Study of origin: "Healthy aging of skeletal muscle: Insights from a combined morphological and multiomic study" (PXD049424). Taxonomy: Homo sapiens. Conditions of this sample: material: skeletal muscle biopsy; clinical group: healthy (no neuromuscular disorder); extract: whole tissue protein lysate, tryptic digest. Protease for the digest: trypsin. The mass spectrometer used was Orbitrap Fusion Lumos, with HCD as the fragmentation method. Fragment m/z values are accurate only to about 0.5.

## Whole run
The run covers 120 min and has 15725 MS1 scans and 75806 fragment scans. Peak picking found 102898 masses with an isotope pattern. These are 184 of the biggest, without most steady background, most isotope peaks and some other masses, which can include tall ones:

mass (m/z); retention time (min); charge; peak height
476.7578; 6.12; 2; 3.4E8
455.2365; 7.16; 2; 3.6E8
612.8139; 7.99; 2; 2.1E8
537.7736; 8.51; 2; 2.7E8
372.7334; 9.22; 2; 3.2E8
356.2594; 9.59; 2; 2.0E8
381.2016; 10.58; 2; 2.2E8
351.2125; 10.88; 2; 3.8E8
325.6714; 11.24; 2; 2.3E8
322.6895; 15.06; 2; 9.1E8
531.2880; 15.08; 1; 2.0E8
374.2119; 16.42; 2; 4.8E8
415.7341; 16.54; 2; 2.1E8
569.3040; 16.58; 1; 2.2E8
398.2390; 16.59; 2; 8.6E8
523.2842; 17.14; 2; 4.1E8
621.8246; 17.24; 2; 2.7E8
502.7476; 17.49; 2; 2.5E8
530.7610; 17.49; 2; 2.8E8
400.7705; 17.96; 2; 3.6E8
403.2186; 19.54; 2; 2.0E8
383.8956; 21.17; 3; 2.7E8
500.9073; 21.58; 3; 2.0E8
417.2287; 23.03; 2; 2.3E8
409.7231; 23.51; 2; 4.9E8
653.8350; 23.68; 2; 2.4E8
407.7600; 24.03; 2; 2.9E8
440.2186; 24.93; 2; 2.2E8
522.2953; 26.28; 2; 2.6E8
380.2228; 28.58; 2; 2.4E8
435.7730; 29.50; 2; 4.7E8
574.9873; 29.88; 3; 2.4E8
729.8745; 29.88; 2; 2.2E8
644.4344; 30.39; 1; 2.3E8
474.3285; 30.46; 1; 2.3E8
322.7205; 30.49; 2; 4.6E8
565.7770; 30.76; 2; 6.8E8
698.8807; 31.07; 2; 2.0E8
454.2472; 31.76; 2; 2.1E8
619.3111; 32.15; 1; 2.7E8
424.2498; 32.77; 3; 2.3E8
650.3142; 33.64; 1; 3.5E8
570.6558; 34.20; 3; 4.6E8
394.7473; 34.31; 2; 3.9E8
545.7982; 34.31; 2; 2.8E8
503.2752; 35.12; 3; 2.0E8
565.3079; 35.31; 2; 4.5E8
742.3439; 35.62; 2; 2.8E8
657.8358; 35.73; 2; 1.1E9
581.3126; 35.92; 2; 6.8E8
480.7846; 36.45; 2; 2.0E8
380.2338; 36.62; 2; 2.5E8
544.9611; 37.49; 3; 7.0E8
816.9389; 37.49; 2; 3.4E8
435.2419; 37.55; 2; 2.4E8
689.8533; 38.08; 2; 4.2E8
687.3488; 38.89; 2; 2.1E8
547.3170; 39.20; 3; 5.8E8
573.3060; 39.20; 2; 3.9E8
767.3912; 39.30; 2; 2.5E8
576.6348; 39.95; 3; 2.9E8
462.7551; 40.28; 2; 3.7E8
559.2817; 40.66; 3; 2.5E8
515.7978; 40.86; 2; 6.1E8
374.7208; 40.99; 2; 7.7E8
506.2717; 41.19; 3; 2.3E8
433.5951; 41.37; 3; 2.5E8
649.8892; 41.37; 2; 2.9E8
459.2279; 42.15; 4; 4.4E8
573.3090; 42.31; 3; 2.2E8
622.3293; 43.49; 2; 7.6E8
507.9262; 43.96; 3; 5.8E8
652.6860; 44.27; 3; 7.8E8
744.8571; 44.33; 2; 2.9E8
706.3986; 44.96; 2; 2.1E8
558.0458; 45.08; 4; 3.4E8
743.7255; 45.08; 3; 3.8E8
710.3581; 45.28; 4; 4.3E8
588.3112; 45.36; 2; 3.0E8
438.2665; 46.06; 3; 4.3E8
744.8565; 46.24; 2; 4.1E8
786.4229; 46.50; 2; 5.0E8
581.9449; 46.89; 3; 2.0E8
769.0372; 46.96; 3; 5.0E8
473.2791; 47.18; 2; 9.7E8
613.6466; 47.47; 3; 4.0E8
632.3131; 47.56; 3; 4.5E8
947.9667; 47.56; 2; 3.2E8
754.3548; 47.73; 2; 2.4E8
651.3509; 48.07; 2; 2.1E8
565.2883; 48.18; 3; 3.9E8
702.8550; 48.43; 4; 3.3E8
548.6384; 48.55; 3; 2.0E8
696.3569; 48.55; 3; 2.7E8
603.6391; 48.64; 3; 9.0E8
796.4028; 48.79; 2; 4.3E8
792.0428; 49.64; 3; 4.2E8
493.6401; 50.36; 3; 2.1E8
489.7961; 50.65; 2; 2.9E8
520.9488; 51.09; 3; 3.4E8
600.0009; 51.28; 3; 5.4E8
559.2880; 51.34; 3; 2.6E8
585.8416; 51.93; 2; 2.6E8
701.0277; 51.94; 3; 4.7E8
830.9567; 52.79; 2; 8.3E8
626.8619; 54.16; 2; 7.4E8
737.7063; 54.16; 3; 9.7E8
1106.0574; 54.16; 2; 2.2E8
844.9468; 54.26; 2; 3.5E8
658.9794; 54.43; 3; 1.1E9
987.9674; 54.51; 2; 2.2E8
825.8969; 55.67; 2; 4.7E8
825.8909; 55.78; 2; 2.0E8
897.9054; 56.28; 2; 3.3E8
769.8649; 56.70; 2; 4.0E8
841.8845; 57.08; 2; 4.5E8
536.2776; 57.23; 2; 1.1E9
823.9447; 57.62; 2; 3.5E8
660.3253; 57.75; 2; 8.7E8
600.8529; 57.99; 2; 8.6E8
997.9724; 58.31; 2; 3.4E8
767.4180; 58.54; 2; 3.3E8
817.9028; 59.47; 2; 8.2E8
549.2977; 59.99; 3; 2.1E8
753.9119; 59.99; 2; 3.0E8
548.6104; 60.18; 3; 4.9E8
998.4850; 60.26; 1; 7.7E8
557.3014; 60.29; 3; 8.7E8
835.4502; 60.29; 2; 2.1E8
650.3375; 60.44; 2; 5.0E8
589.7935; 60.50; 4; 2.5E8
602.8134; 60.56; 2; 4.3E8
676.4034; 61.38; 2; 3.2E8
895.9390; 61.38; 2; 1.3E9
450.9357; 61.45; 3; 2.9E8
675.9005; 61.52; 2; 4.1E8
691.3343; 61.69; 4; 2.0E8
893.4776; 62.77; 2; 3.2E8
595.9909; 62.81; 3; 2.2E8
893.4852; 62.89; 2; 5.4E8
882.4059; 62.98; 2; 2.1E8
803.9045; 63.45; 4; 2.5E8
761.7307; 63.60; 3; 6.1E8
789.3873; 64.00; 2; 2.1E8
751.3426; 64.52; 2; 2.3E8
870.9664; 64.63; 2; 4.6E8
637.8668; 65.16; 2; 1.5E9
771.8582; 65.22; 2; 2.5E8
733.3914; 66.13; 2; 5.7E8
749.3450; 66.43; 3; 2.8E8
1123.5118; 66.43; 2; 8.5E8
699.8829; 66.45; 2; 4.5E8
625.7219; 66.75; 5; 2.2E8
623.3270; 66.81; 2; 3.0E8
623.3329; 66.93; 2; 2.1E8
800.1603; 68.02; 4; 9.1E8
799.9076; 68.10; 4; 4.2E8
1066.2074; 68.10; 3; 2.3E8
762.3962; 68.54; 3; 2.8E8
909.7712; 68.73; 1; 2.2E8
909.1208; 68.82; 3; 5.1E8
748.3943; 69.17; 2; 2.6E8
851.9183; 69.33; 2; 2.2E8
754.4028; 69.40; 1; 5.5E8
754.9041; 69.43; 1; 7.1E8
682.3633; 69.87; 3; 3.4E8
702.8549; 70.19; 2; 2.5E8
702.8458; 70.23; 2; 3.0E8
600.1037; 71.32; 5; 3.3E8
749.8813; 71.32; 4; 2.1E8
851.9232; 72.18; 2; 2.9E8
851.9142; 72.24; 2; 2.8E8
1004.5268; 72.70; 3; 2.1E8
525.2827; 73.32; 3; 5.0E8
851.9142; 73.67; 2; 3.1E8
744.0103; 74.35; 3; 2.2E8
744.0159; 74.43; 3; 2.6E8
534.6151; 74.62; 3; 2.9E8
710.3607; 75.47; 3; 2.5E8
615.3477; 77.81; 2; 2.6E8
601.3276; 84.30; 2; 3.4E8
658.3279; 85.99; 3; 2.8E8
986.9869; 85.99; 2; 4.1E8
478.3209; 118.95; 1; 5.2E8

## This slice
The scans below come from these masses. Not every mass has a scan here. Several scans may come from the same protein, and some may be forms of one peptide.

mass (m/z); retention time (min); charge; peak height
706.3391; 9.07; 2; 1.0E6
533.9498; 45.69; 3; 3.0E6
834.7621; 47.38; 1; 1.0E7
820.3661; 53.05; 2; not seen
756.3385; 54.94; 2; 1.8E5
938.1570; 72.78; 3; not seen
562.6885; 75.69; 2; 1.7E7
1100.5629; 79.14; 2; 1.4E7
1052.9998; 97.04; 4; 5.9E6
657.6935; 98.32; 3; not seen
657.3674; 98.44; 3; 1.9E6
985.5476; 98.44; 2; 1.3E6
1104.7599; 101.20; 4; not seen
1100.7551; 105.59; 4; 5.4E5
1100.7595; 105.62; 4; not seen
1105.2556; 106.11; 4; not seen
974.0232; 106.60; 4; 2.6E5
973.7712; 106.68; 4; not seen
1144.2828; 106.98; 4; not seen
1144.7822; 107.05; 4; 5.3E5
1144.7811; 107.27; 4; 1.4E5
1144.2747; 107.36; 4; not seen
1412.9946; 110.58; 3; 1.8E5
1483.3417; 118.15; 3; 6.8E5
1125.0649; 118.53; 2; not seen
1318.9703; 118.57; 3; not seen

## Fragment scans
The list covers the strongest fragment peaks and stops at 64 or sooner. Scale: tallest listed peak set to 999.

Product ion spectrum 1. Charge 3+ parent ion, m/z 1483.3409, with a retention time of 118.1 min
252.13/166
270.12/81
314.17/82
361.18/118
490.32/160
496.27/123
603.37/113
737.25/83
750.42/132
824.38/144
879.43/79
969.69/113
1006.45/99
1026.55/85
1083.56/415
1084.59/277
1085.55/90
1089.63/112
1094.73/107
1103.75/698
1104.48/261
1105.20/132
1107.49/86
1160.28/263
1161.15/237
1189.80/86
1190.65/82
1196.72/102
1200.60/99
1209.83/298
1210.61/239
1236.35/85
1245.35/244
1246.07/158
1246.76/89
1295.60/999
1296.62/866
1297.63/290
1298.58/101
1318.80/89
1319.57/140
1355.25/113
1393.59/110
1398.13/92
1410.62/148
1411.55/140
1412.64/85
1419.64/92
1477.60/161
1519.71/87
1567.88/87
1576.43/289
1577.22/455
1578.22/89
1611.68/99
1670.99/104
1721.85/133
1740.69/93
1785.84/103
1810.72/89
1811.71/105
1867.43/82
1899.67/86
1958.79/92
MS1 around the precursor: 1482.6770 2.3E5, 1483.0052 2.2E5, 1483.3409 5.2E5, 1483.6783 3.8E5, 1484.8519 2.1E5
Suggested sequence: LKPESM[Oxidation]YETWED[Methyl]DMDGIHIVAFAEEADPDGFEFLETLK (prob. 20%); LKPESM[Oxidation]YETWEDD[Methyl]MDGIHIVAFAEEADPDGFEFLETLK (prob. 20%); LKPESM[Oxidation]YETWEDDMD[Methyl]GIHIVAFAEEADPDGFEFLETLK (prob. 10%); LKPESM[Oxidation]YETWE[Methyl]DDMDGIHIVAFAEEADPDGFEFLETLK (prob. 10%)
The fragments leave the site open.
Fragment ions, assuming the first: y3 361.18, y4 490.32, y5 603.37, y6 750.42, y7 879.43, y8 1026.55, y9 1083.56, y9 iso1 1084.59, b18 2+ 1104.48, y21 2+ 1189.80, b21 2+ or y22 2+ 1246.07, y11 1295.60, y11 iso1 1296.62, b22 2+ 1319.57, b23 2+ 1355.25, b11-NH3 or y12-NH3 1393.59, y25 2+ 1398.13, y12 or b11 1410.62, b24 2+ 1419.64, precursor-H2O 3+ 1477.60, y27 2+ or b26 2+ 1519.71, b27 2+ 1577.22, y15-H2O 1721.85, y16 1810.72, y16 iso1 1811.71

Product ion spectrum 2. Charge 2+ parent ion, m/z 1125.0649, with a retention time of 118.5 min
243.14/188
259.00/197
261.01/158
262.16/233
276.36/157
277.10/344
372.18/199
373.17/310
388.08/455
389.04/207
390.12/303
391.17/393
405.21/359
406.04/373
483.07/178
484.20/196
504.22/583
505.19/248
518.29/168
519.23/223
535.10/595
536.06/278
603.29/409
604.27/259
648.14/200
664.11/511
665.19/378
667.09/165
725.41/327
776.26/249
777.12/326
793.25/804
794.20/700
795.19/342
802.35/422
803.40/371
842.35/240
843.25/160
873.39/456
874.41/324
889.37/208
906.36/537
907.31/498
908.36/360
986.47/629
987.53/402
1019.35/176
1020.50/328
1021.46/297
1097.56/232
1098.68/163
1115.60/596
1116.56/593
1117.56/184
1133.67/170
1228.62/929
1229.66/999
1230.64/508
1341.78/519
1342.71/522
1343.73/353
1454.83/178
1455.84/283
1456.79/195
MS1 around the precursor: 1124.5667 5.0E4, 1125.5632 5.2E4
Suggested sequence: QFEMEELILELAAQ[Deamidated]VLEDK (prob. 60%); QFEMEELILELAAQVLEDK selected as M+1 (prob. 20%)
Deamidation and a 13C precursor both add about 1 Da.
Fragment ions, assuming the first: b2-NH3 259.00, y2 262.16, b3-NH3 388.08, y3 391.17, b3 405.21, y4 504.22, y4 iso1 505.19, b4-H2O 518.29, b4-NH3 519.23, y5 603.29, b5-NH3 648.14, b6-H2O 776.26, y14 2+ 793.25, y7 803.40, b7-H2O 889.37, y9 987.53, b8 1020.50, b9 1133.67, y11 1229.66, y11 iso1 1230.64, y12 1342.71, y12 iso1 1343.73, y13 1455.84, y13 iso1 1456.79

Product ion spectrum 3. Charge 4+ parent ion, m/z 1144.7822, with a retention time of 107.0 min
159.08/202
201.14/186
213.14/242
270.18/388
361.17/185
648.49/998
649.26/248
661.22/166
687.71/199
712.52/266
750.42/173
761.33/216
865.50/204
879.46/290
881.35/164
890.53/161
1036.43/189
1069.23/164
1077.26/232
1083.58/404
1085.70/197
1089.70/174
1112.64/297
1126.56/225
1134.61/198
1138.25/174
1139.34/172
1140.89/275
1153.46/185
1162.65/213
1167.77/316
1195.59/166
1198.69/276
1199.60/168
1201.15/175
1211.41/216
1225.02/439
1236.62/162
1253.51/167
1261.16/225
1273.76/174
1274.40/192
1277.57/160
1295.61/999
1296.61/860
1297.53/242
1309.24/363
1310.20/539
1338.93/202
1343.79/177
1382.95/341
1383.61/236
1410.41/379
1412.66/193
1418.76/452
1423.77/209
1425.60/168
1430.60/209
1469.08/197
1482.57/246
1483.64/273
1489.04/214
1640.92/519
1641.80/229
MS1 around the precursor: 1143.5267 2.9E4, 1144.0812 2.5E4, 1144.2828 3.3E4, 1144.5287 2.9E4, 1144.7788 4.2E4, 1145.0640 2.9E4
Suggested sequence: no peptide assigned

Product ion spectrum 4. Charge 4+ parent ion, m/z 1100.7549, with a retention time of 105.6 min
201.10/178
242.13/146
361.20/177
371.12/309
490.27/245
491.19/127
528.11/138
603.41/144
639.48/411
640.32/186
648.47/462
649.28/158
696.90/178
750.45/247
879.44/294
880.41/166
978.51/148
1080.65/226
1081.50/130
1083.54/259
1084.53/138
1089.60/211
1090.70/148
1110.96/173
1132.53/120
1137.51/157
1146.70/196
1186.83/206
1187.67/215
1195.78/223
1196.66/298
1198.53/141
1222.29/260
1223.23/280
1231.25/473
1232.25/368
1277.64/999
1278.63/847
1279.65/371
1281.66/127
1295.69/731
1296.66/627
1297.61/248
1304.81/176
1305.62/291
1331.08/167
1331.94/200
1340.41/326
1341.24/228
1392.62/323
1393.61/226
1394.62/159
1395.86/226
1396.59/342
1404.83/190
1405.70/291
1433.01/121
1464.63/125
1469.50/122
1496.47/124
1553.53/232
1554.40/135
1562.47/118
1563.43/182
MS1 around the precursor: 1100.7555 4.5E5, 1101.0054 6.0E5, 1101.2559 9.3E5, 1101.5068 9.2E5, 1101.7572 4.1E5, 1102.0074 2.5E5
Suggested sequence: LKPESMYETWEDDMDGIHIVAFAEEAD[Dehydrated]PDGFEFLETLK (prob. 30%); LKPESMYETWEDD[Dehydrated]MDGIHIVAFAEEADPDGFEFLETLK (prob. 15%); LKPESMYETWED[Dehydrated]DMDGIHIVAFAEEADPDGFEFLETLK (prob. 10%); LKPESMYETWEDDMD[Dehydrated]GIHIVAFAEEADPDGFEFLETLK (prob. 5%)
The fragments leave the site open.
Fragment ions, assuming the first: b2 242.13, y3 361.20, y4 490.27, y5 603.41, y11 2+ 648.47, y12 2+ 696.90, y6 750.45, y7 879.44, y7 iso1 880.41, b8 978.51, y9 1083.54, y9 iso1 1084.53, b18 2+ 1089.60, b20 2+ 1195.78, y10 1198.53, b21 2+ 1231.25, y11-H2O 1277.64, y11-H2O iso1 1278.63, y11 1295.69, y11 iso1 1296.66, b22 2+ 1304.81, b23-H2O 2+ 1331.08, b23 2+ 1340.41, y12 1392.62, y12 iso1 1393.61, b24 2+ 1404.83, b25 2+ 1469.50, b27 2+ 1553.53

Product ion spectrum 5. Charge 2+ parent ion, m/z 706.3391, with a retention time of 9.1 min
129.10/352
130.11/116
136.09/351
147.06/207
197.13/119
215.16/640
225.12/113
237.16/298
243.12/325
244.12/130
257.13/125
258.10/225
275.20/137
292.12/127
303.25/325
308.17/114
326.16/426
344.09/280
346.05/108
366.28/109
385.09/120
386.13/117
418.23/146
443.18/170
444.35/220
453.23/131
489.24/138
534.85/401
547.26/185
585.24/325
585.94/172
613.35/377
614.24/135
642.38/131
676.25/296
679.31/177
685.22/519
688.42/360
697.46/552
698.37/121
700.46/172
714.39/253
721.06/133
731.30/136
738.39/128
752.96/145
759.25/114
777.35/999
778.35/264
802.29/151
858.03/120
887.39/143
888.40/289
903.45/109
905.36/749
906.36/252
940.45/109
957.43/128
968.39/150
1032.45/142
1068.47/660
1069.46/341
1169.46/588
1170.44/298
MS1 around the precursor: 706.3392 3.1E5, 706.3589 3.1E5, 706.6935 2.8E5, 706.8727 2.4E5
Suggested sequence: ELTYQTEEDRK (prob. 90%)
Fragment ions: y1-H2O 129.10, immonium Y 136.09, y1 147.06, a2 215.16, b2-H2O 225.12, b2 243.12, y2 303.25, b3-H2O 326.16, b3 344.09, y3 418.23, y7 2+ 453.23, b4-H2O 489.24, y8 2+ 534.85, y4 547.26, y9 2+ 585.24, y5 676.25, precursor-H2O 2+ 697.46, y6 777.35, y6 iso1 778.35, y7-H2O 887.39, y7-NH3 888.40, y7 905.36, y7 iso1 906.36, y8 1068.47, y8 iso1 1069.46, y9 1169.46, y9 iso1 1170.44

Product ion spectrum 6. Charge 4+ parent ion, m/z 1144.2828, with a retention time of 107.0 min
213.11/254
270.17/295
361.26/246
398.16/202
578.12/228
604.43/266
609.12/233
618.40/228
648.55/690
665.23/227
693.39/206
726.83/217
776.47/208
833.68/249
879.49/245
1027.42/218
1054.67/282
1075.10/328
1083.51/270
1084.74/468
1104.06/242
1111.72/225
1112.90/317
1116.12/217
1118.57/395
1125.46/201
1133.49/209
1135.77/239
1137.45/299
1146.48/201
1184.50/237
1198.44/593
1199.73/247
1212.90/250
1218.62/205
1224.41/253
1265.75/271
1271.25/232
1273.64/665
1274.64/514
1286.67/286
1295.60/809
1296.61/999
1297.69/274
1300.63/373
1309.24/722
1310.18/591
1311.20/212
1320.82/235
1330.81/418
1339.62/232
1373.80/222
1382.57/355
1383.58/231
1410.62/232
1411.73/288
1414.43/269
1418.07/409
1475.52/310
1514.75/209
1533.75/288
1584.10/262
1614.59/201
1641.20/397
Suggested sequence: [Formyl]-KLKPESMYETWEDDMDGIHIVAFAEEADPDGFEFLETLK (prob. 25%); K[Formyl]LKPESMYETWEDDMDGIHIVAFAEEADPDGFEFLETLK (prob. 10%)
The fragments leave the site open.
Fragment ions, assuming the first: b2 270.17, y3 361.26, b3 398.16, b10 2+ 618.40, y11 2+ 648.55, b6-H2O 693.39, b13 2+ 833.68, y7 879.49, y9 1083.51, y10 1198.44, b10-NH3 1218.62, b20 2+ 1224.41, b21 2+ 1273.64, y11 1295.60, b22 2+ 1309.24, b23-H2O 2+ 1373.80, b23 2+ 1382.57, y12 1410.62, b24 2+ 1418.07, b12-NH3 1533.75

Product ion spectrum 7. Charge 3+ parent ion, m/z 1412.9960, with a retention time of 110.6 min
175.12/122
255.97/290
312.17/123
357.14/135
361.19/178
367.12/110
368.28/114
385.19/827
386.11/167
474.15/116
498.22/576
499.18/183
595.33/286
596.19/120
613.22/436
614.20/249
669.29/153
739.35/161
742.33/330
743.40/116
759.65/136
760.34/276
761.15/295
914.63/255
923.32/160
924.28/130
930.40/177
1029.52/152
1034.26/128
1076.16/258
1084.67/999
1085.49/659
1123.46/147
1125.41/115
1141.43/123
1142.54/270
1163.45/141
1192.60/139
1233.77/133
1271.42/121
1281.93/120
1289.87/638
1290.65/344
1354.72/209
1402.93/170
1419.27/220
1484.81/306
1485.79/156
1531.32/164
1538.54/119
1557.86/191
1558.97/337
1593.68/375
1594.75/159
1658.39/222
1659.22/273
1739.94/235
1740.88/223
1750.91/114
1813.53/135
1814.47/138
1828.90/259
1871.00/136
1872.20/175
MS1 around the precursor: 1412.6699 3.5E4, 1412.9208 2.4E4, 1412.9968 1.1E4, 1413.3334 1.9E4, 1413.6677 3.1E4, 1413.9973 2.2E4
Suggested sequence: [Formyl]-LNEIDFYEAFMEEPVTIPDKPNSEEEIVNFVEEHR (prob. 75%)
Fragment ions: y1 175.12, b2 255.97, y2 312.17, a3 357.14, b3-H2O 367.12, b3 385.19, b3 iso1 386.11, b4 498.22, b4 iso1 499.18, b5 613.22, y5 669.29, b6-H2O 742.33, b6-H2O iso1 743.40, b6 760.34, y19 3+ 761.15, y15 2+ 914.63, b7 923.32, y7 930.40, y8 1029.52, y18 2+ 1084.67, b9 1123.46, b19 2+ or y19 2+ 1141.43, y9 1142.54, y22 2+ 1289.87, b23 2+ 1354.72, b24 2+ 1419.27, y26 2+ 1557.86, y27 2+ 1593.68

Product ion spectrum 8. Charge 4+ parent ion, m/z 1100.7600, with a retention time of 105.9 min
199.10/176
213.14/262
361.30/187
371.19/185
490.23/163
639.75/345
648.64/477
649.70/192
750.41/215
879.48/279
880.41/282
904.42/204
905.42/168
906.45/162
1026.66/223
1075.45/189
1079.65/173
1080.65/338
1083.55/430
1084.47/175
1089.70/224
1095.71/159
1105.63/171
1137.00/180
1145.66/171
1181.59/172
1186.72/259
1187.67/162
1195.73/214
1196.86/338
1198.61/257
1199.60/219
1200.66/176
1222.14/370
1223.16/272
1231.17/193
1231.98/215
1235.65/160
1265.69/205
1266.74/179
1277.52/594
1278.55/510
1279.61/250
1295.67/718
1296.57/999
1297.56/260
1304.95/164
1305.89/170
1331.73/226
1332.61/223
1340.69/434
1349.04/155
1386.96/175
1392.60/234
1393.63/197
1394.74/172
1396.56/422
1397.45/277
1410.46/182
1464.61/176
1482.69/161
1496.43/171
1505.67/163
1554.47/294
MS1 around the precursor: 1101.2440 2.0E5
Suggested sequence: no reliable match

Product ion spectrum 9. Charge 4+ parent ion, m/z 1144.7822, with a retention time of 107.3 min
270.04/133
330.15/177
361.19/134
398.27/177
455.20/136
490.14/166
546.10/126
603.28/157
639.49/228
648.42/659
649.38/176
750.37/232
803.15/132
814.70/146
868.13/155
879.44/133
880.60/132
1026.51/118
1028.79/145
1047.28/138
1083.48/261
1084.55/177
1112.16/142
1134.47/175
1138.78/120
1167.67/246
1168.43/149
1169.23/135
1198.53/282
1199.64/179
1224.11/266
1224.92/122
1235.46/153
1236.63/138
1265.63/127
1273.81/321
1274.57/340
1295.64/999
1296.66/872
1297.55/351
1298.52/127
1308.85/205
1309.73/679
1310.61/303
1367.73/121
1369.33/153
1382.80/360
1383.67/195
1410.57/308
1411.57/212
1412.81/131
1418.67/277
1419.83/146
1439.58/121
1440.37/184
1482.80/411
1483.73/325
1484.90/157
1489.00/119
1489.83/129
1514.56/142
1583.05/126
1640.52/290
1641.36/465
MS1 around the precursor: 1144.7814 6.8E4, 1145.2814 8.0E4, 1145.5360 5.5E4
Suggested sequence: none found

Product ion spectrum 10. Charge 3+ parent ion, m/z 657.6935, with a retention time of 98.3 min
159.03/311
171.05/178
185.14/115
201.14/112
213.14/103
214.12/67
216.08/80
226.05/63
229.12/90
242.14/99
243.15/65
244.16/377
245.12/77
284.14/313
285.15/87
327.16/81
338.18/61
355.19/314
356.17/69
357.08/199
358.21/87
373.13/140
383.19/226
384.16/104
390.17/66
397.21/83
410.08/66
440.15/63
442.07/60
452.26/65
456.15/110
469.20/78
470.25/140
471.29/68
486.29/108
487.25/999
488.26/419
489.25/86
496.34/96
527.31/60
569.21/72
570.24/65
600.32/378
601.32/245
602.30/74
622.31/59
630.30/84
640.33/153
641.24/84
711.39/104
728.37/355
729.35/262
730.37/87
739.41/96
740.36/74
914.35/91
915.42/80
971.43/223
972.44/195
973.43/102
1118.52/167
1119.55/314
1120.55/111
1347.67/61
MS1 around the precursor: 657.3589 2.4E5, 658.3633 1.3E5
Suggested sequence: AVIVIQ[Deamidated]DIFGWQLPNTR (prob. 50%); AVIVIQDIFGWQ[Deamidated]LPNTR (prob. 35%)
The fragments leave the site open.
Fragment ions, assuming the first: immonium W 159.03, b2 171.05, y4 2+ 244.16, b3 284.14, a4 355.19, y3-NH3 373.13, b4 383.19, y3 390.17, y4-H2O 469.20, y4-NH3 470.25, y8 2+ 486.29, y4 487.25, y4 iso1 488.26, b5 496.34, y5 600.32, b11 2+ 622.31, y6-NH3 711.39, y6 728.37, y7 914.35, y8 971.43, y9 1118.52

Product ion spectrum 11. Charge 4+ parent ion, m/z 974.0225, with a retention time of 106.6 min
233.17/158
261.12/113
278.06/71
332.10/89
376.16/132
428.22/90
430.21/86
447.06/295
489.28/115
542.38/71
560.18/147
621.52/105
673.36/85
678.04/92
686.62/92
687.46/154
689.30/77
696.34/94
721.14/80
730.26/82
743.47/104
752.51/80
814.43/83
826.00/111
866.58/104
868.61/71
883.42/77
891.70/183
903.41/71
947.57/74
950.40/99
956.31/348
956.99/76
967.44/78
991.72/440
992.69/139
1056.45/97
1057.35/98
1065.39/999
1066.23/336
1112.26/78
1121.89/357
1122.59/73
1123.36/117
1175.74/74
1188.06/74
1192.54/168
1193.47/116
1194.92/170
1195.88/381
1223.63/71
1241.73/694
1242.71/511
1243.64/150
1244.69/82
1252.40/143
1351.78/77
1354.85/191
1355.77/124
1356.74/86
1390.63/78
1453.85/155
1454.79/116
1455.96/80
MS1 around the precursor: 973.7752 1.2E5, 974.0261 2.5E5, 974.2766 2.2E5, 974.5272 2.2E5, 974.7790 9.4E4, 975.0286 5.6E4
Suggested sequence: DSEDIYNLKNPTLFIFAENDVVIPLKDVSLLTQK selected as M+1 (prob. 80%); DSEDIYNLKNPTLFIFAEN[Deamidated]DVVIPLKDVSLLTQK (prob. 5%)
Fragment ions, assuming the first: b3 332.10, y3 376.16, b4 447.06, y4 489.28, b5 560.18, y11 2+ 621.52, y12 2+ 678.04, y6 689.30, b13 2+ 752.51, b14 2+ 826.00, y23 3+ 868.61, y16 2+ 891.70, y8 903.41, b8 950.40, y17 2+ 956.31, y18 2+ or b17 2+ 991.72, y28 3+ 1057.35, y19 2+ 1065.39, y20 2+ 1121.89, b10 1192.54, b10 iso1 1193.47, y11-H2O 1223.63, y11 1241.73, y11 iso1 1242.71, y12 1354.85, y12 iso1 1355.77, b12 1390.63, y13 1453.85, y13 iso1 1454.79

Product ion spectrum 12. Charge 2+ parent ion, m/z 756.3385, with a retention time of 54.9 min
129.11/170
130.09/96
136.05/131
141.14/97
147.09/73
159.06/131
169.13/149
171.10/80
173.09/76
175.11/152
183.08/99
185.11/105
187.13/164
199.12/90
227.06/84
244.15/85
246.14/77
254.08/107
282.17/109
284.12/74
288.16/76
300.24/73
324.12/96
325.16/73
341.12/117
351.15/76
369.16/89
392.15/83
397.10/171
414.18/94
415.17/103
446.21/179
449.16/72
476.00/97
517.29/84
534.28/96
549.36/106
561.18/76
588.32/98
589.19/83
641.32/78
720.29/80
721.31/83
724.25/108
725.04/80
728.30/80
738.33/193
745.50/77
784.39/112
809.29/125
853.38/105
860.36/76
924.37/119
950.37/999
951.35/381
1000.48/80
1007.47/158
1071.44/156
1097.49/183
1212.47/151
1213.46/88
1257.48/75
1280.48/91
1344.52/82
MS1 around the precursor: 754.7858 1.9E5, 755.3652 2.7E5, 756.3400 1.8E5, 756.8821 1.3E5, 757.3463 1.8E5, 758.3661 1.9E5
Suggested sequence: EGLDFPEYDGVDR (prob. 99%)
Fragment ions: immonium Y 136.05, a2 159.06, b2-H2O 169.13, y1 175.11, b2 187.13, b3-H2O 282.17, b3 300.24, b4-H2O 397.10, b4 415.17, y4 446.21, a5 534.28, y9 2+ 549.36, y5 561.18, b6-H2O 641.32, y6 724.25, y7 853.38, y8 950.37, y9 1097.49, y10 1212.47, y10 iso1 1213.46

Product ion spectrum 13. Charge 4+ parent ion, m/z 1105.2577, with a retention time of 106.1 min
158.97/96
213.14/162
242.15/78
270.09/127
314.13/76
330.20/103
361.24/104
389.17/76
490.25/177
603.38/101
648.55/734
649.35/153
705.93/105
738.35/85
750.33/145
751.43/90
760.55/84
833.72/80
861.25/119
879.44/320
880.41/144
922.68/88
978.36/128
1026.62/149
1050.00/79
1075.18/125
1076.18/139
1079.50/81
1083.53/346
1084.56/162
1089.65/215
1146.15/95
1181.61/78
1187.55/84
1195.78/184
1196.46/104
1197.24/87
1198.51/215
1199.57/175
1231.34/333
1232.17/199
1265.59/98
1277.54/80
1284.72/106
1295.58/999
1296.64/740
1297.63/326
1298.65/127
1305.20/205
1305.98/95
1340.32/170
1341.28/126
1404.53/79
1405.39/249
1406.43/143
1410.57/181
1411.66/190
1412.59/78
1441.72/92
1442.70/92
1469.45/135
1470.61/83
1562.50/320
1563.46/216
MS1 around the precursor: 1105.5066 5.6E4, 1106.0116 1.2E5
Suggested sequence: LKPESMYETWEDDMDGIHIVAFAEEADPDGFEFLETLK (prob. 99%)
Fragment ions: immonium W 158.97, y3 361.24, y4 490.25, y5 603.38, y11 2+ 648.55, y12 2+ 705.93, y6 750.33, y6 iso1 751.43, y7 879.44, y7 iso1 880.41, b8 978.36, y8 1026.62, b9 1079.50, y9 1083.53, y9 iso1 1084.56, b18 2+ 1089.65, b19 2+ 1146.15, y10-NH3 1181.61, b20 2+ 1195.78, y10 1198.51, y10 iso1 1199.57, b21 2+ 1231.34, b10 1265.59, y11-H2O 1277.54, y11 1295.58, y11 iso1 1296.64, b23 2+ 1340.32, b24 2+ 1404.53, y12 1410.57, y12 iso1 1411.66, b25 2+ 1469.45, b27 2+ 1562.50

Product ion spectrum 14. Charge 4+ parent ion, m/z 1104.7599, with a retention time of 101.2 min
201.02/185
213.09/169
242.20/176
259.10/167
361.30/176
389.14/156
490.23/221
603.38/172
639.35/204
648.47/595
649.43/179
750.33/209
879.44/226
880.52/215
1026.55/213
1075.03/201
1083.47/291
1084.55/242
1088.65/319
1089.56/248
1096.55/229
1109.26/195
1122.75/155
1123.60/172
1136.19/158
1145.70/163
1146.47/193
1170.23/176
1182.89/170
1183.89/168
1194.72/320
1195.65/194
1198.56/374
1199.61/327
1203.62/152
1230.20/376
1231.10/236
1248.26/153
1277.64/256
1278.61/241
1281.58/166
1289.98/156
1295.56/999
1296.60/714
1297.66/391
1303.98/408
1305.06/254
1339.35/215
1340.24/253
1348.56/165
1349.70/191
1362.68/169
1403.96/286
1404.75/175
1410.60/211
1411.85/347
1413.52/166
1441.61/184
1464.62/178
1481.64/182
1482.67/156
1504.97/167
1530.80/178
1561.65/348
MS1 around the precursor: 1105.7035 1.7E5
Suggested sequence: unknown

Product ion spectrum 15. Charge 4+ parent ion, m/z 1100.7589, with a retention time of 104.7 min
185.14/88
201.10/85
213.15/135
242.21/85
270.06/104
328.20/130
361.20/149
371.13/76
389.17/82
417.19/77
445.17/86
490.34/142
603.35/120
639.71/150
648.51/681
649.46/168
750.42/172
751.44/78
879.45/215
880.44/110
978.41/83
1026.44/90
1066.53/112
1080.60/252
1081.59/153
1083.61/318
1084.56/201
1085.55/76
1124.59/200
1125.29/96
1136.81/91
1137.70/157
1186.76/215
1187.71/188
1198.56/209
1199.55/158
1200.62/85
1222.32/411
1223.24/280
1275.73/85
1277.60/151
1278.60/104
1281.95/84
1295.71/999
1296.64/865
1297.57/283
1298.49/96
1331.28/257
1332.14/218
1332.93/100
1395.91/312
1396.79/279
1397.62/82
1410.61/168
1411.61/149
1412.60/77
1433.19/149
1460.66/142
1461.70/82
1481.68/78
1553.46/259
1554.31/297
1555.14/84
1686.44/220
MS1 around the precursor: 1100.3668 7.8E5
Suggested sequence: LKPESMYETWEDD[Dehydrated]MDGIHIVAFAEEADPDGFEFLETLK (prob. 30%); LKPESMYETWED[Dehydrated]DMDGIHIVAFAEEADPDGFEFLETLK (prob. 30%); LKPESMYET[Dehydrated]WEDDMDGIHIVAFAEEADPDGFEFLETLK (prob. 15%); LKPESMYETWE[Dehydrated]DDMDGIHIVAFAEEADPDGFEFLETLK (prob. 10%)
The fragments leave the site open.
Fragment ions, assuming the first: b2 242.21, y3 361.20, y4 490.34, y5 603.35, y11 2+ 648.51, y6 750.42, y6 iso1 751.44, y7 879.45, y7 iso1 880.44, b8 978.41, y8 1026.44, y9-NH3 1066.53, b18 2+ 1080.60, y9 1083.61, y9 iso1 1084.56, b20 2+ 1186.76, y10 1198.56, y10 iso1 1199.55, b21 2+ 1222.32, y11-H2O 1277.60, y11 or b22 2+ 1295.71, b23 2+ 1331.28, b24 2+ 1395.91, y12 1410.61, y12 iso1 1411.61, y13 1481.68, b27 2+ 1553.46

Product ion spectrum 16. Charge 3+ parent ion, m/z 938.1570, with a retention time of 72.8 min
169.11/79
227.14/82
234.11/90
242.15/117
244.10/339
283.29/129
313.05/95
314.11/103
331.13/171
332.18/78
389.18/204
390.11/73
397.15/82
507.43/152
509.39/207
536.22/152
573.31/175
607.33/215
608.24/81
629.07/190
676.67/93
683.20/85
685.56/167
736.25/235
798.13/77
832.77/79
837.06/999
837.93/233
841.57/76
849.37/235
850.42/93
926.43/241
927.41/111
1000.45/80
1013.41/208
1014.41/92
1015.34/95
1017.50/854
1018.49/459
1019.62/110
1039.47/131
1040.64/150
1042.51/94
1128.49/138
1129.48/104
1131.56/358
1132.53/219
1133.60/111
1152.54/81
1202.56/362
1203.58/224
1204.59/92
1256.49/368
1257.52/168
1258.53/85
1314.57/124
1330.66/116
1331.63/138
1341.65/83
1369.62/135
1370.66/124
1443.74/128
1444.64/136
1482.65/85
Suggested sequence: NANANKGTLEDQIIQANPALEAFGNAK (prob. 90%)
Fragment ions: b2-NH3 169.11, y3-H2O 314.11, y3 332.18, y4 389.18, y4 iso1 390.11, b10 2+ 507.43, y10 2+ 509.39, y5 536.22, y6 607.33, y6 iso1 608.24, b13 2+ 685.56, y7 736.25, b16 2+ 841.57, y8 849.37, y8 iso1 850.42, y10-NH3 1000.45, b10 1013.41, b10 iso1 1014.41, y10 1017.50, y10 iso1 1018.49, b20 2+ 1039.47, b11 1128.49, b11 iso1 1129.48, y11 1131.56, y11 iso1 1132.53, y12 1202.56, y12 iso1 1203.58, b12 1256.49, b12 iso1 1257.52, y25 2+ 1314.57, y13 1330.66, b13 1369.62, b13 iso1 1370.66, y14 1443.74, y14 iso1 1444.64, b14 1482.65

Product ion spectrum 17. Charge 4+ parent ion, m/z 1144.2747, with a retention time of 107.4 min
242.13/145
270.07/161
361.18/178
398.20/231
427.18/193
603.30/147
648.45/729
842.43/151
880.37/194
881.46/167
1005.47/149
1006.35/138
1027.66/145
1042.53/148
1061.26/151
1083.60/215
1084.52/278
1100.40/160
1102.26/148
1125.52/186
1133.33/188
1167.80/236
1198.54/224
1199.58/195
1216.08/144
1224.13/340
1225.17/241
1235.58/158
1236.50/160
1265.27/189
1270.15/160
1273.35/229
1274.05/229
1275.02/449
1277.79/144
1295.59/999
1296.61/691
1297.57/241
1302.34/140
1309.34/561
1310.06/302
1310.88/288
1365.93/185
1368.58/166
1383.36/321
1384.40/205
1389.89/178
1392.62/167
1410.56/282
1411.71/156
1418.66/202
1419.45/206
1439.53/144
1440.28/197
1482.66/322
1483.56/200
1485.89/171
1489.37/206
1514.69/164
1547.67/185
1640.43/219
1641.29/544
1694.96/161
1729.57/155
Against scan 13, this peptide measures about 156.07 Da heavier. The peaks in common include scan 13's y3, y5, y9, y10, y11, y11 2+ and y12. Shifted by that mass, divided by the ion's charge: scan 13's b9 to 1235.58 (b10 here), b18 2+ to 1167.80 (b19 2+ here), b19 2+ to 1224.13 (b20 2+ here), b20 2+ to 1274.05 (b21 2+ here), b21 2+ to 1309.34 (b22 2+ here).
Suggested sequence: K[Formyl]LKPESMYETWEDDMDGIHIVAFAEEADPDGFEFLETLK (prob. 50%); [Formyl]-KLKPESMYETWEDDMDGIHIVAFAEEADPDGFEFLETLK (prob. 25%); KLK[Formyl]PESMYETWEDDMDGIHIVAFAEEADPDGFEFLETLK (prob. 10%)
The fragments leave the site open.
Fragment ions, assuming the first: a2 or y2-H2O 242.13, b2 270.07, y3 361.18, b3 398.20, y5 603.30, y11 2+ 648.45, b7 842.43, b8 1005.47, b17 2+ 1042.53, y9 1083.60, b19 2+ 1167.80, y10 1198.54, y10 iso1 1199.58, b20 2+ 1224.13, b10 1235.58, b21 2+ 1274.05, y23 2+ 1275.02, y11 1295.59, y11 iso1 1296.61, b22 2+ 1309.34, y12-H2O 1392.62, y12 1410.56, y12 iso1 1411.71, b25 2+ 1482.66, b26 2+ 1547.67, b28 2+ 1640.43

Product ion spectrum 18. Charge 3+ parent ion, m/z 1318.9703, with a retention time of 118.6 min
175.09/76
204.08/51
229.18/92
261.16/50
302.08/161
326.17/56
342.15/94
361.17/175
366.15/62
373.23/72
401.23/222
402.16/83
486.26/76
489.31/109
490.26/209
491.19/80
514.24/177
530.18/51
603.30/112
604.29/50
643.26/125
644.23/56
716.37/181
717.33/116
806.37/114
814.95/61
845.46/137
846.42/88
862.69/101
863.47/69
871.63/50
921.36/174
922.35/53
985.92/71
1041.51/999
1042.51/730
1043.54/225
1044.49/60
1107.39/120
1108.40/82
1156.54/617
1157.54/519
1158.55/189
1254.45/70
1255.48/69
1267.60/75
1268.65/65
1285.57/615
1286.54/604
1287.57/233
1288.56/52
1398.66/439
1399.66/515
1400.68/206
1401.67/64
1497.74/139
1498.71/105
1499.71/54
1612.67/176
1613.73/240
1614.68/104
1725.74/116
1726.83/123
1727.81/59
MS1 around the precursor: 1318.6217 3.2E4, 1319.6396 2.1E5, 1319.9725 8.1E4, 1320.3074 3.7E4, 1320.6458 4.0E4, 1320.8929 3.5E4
Suggested sequence: GDEVIEYDGEFSADTIVEFLLDVLEDPVELIEGER (prob. 99%)
Fragment ions: y1 175.09, b3 302.08, y3 361.17, a4 373.23, b4 401.23, b4 iso1 402.16, a5 486.26, y4 490.26, y4 iso1 491.19, b5 514.24, y5 603.30, y5 iso1 604.29, b6 643.26, b6 iso1 644.23, y6 716.37, b7 806.37, b15 2+ 814.95, y7 845.46, y7 iso1 846.42, b8 921.36, b8 iso1 922.35, b18 2+ 985.92, y9 1041.51, y9 iso1 1042.51, b10 1107.39, b10 iso1 1108.40, y10 1156.54, y10 iso1 1157.54, b11 1254.45, b11 iso1 1255.48, y11-H2O 1267.60, y11 1285.57, y11 iso1 1286.54, y12 1398.66, y13 1497.74, y13 iso1 1498.71, y14 1612.67, y15 1725.74, y15 iso1 1726.83

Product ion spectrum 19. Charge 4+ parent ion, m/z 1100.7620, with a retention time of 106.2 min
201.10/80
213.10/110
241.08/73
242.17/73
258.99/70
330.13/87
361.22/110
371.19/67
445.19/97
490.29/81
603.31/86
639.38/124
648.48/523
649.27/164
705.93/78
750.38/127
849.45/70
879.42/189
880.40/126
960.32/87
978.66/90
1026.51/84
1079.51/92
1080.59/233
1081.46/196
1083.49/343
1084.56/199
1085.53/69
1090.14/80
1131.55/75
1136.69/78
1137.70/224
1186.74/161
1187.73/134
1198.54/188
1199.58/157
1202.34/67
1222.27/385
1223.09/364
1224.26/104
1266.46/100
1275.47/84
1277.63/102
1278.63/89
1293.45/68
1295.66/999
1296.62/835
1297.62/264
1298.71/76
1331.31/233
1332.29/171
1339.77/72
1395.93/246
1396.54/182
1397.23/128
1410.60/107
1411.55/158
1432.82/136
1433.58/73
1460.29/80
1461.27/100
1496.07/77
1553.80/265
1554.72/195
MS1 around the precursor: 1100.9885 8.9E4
Suggested sequence: LKPESMYETWEDD[Dehydrated]MDGIHIVAFAEEADPDGFEFLETLK (prob. 30%); LKPESMYETWED[Dehydrated]DMDGIHIVAFAEEADPDGFEFLETLK (prob. 30%); LKPESMYETWE[Dehydrated]DDMDGIHIVAFAEEADPDGFEFLETLK (prob. 10%); LKPESMYETWEDDMD[Dehydrated]GIHIVAFAEEADPDGFEFLETLK (prob. 10%)
The fragments leave the site open.
Fragment ions, assuming the first: y3 361.22, y4 490.29, y5 603.31, y11 2+ 648.48, y12 2+ 705.93, y6 750.38, b7 849.45, y7 879.42, y7 iso1 880.40, b8-H2O 960.32, y8 1026.51, b9 1079.51, b18 2+ 1080.59, y9 1083.49, y9 iso1 1084.56, b20 2+ 1186.74, y10 1198.54, y10 iso1 1199.58, b21 2+ 1222.27, y11-H2O 1277.63, y11-H2O iso1 1278.63, y11 or b22 2+ 1295.66, b23 2+ 1331.31, b24 2+ 1395.93, y12 1410.60, b25 2+ 1460.29, b26 2+ 1496.07

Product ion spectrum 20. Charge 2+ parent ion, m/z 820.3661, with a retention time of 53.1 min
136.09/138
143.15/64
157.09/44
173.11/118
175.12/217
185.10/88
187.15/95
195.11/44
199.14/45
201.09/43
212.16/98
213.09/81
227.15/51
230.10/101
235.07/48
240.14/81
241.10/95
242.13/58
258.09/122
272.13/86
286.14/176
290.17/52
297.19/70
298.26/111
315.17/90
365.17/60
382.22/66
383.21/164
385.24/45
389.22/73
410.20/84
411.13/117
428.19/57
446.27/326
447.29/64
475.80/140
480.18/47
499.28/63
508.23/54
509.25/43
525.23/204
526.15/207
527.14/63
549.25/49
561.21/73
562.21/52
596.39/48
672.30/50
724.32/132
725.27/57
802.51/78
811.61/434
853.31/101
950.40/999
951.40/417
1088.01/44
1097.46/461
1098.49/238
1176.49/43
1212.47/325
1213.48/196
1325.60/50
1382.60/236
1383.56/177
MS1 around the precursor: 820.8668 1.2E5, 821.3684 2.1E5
Compared with scan 12, the neutral mass is about 128.06 Da heavier. The peaks in common include that scan's y4, y5, y6, y7, y8, y9, y9 2+ and y10. Shifted by that mass: scan 12's b2 to 315.17 (b3 here).
Suggested sequence: QEGLDFPEYDGVDR (prob. 99%)
Fragment ions: immonium Y 136.09, y1-H2O 157.09, y1 175.12, a2 230.10, b2-H2O 240.14, b2-NH3 241.10, b2 258.09, y2-H2O 272.13, y2 290.17, b3-H2O 297.19, b3 315.17, y3 389.22, b4-H2O 410.20, b4-NH3 411.13, y4 446.27, y4 iso1 447.29, y8 2+ 475.80, b5-H2O 525.23, b5-NH3 526.15, b5-NH3 iso1 527.14, y9 2+ 549.25, y5 561.21, b6-H2O 672.30, y6 724.32, y6 iso1 725.27, precursor-H2O 2+ 811.61, y7 853.31, y8 950.40, y8 iso1 951.40, y9 1097.46, y9 iso1 1098.49, b10-H2O 1176.49, y10 1212.47, y10 iso1 1213.48, y11 1325.60, y12 1382.60, y12 iso1 1383.56

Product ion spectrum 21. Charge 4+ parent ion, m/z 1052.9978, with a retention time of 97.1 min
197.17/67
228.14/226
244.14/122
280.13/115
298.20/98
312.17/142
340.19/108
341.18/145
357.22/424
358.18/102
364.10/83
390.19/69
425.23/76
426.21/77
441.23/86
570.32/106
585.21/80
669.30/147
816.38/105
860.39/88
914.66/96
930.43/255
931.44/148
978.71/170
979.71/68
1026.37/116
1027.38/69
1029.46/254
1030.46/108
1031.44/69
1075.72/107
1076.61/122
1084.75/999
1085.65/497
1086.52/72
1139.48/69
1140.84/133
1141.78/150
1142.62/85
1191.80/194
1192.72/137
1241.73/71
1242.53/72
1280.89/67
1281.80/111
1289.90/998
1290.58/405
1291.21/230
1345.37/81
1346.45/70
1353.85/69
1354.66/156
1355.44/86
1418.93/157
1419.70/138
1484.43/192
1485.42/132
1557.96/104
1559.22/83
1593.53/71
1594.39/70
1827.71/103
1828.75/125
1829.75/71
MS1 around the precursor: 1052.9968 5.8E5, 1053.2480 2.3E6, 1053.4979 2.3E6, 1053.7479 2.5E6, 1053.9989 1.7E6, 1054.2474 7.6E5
Suggested sequence: LNEIDFYEAFMEEPVTIPDKPNSEEEIVNFVEEHR (prob. 99%)
Fragment ions: b2 228.14, y2 312.17, b3-NH3 340.19, b3 357.22, b3 iso1 358.18, y3 441.23, y4 570.32, b5 585.21, y5 669.30, y6 816.38, y22 3+ 860.39, y15 2+ or b15 2+ 914.66, y7 930.43, y7 iso1 931.44, y16 2+ 978.71, y8 1029.46, y8 iso1 1030.46, y18-H2O 2+ 1075.72, y18 2+ 1084.75, y9 1142.62, y20 2+ or b20 2+ 1191.80, b10 1242.53, y22 2+ 1289.90, y23-H2O 2+ 1345.37, y23 2+ 1354.66, y24 2+ 1418.93, y25 2+ 1484.43, y26 2+ 1557.96, y27 2+ 1593.53, b15 or y15 1827.71

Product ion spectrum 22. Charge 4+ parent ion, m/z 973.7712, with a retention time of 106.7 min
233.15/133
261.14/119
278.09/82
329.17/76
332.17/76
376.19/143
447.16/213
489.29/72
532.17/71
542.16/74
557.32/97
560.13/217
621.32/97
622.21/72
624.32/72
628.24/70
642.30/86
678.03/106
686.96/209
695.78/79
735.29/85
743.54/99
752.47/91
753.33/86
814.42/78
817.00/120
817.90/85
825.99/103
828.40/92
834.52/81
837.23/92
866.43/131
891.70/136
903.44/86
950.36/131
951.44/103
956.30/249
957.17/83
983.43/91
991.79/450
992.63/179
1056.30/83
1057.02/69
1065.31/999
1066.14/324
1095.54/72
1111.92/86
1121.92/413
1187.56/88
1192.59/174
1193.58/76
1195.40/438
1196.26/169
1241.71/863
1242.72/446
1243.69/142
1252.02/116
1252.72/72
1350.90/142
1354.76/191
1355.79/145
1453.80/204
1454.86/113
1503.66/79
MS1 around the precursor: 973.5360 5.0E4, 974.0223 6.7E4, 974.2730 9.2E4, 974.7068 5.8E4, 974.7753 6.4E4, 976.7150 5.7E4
Suggested sequence: DSEDIYNLKNPTLFIFAENDVVIPLKDVSLLTQK (prob. 99%)
Fragment ions: b3 332.17, y3 376.19, b4 447.16, y4 489.29, a5 532.17, b5-H2O 542.16, b5 560.13, y11 2+ 621.32, y12 2+ 678.03, b12 2+ 695.78, b13 2+ 752.47, b14 2+ 825.99, y15 2+ 834.52, b7 837.23, y16 2+ 891.70, y8 903.44, b8 950.36, y17 2+ or b16 2+ 956.30, y18 2+ or b17 2+ 991.79, b18 2+ or y19-H2O 2+ 1056.30, y19 2+ 1065.31, y29 3+ 1111.92, y20 2+ 1121.92, b10 1192.59, b10 iso1 1193.58, y21 2+ 1195.40, y11 1241.71, y11 iso1 1242.72, y22 2+ 1252.02, y24 2+ 1350.90, y12 1354.76, y12 iso1 1355.79, y13 1453.80, y13 iso1 1454.86, b13 1503.66

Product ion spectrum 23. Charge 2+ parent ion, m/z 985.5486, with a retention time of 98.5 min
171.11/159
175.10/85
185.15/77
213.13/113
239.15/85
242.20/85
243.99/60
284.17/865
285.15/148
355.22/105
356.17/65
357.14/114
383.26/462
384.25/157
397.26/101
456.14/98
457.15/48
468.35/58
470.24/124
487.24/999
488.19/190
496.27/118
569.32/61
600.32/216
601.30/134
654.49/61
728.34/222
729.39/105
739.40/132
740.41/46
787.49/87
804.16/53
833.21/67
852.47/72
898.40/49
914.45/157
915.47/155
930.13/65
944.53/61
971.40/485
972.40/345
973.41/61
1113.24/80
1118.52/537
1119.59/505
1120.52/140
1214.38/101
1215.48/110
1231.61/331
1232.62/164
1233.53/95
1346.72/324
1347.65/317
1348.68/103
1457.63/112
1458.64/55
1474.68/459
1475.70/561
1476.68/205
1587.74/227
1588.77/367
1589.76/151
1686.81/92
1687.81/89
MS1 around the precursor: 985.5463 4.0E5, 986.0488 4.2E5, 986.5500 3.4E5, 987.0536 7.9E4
Suggested sequence: AVIVIQDIFGWQLPNTR (prob. 99%)
Fragment ions: b2 171.11, y1 175.10, b3 284.17, a4 355.22, b4 383.26, b4 iso1 384.25, a5 468.35, y4-NH3 470.24, y4 487.24, y4 iso1 488.19, b5 496.27, y5 600.32, y6 728.34, y6 iso1 729.39, b7 739.40, b7 iso1 740.41, b8 852.47, y7 914.45, y8 971.40, y8 iso1 972.40, y9 1118.52, y10 1231.61, y10 iso1 1232.62, y11 1346.72, y11 iso1 1347.65, y12-NH3 1457.63, y12-NH3 iso1 1458.64, y12 1474.68, y13 1587.74, y14 1686.81, y14 iso1 1687.81

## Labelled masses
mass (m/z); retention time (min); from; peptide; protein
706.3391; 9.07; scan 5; ELTYQTEEDRK; MYH7 (or a close relative)
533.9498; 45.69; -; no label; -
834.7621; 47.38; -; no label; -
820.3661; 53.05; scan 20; QEGLDFPEYDGVDR; CASQ1
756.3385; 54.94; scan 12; EGLDFPEYDGVDR; CASQ1
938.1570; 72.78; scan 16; NANANKGTLEDQIIQANPALEAFGNAK; MYH6
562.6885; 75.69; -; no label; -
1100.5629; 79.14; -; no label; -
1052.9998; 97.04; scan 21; LNEIDFYEAFMEEPVTIPDKPNSEEEIVNFVEEHR; CASQ1
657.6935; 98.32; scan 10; AVIVIQ[Deamidated]DIFGWQLPNTR (site uncertain); CMBL
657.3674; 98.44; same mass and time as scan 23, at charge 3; AVIVIQDIFGWQLPNTR; CMBL
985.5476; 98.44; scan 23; AVIVIQDIFGWQLPNTR; CMBL
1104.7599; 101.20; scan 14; no label; -
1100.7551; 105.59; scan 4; LKPESMYETWEDDMDGIHIVAFAEEAD[Dehydrated]PDGFEFLETLK (only a guess); CASQ1, if the peptide is right
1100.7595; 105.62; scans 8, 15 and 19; LKPESMYETWEDD[Dehydrated]MDGIHIVAFAEEADPDGFEFLETLK (site uncertain); CASQ1
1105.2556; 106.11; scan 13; LKPESMYETWEDDMDGIHIVAFAEEADPDGFEFLETLK; CASQ1
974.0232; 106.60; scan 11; DSEDIYNLKNPTLFIFAENDVVIPLKDVSLLTQK selected as M+1 (modification uncertain); CMBL
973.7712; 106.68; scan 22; DSEDIYNLKNPTLFIFAENDVVIPLKDVSLLTQK; CMBL
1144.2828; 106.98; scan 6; [Formyl]-KLKPESMYETWEDDMDGIHIVAFAEEADPDGFEFLETLK (only a guess); CASQ1, if the peptide is right
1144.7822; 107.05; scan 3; no label; -
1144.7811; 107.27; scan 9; no label; -
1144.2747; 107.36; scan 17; K[Formyl]LKPESMYETWEDDMDGIHIVAFAEEADPDGFEFLETLK (site uncertain); CASQ1
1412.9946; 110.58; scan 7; [Formyl]-LNEIDFYEAFMEEPVTIPDKPNSEEEIVNFVEEHR (uncertain); CASQ1, if the peptide is right
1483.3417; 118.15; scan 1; LKPESM[Oxidation]YETWED[Methyl]DMDGIHIVAFAEEADPDGFEFLETLK (only a guess); CASQ1, if the peptide is right
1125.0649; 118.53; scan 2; QFEMEELILELAAQ[Deamidated]VLEDK (uncertain); CASQ1, if the peptide is right
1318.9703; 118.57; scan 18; GDEVIEYDGEFSADTIVEFLLDVLEDPVELIEGER; CASQ1

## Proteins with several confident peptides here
- Scans 10, 11, 22 and 23: 2 peptides of Carboxymethylenebutenolidase homolog (CMBL, Q96DG6). These scans cover residues 44-60 and 160-193 of its 245 residues.
- Scans 12, 13, 17, 18, 19, 20 and 21: 6 peptides of Calsequestrin-1 (CASQ1, P31415). These scans cover residues 35-48, 134-168, 226-260 and 266-304 of its 396 residues. Scans 1, 2, 4, 6, 7 and 15 may belong here too.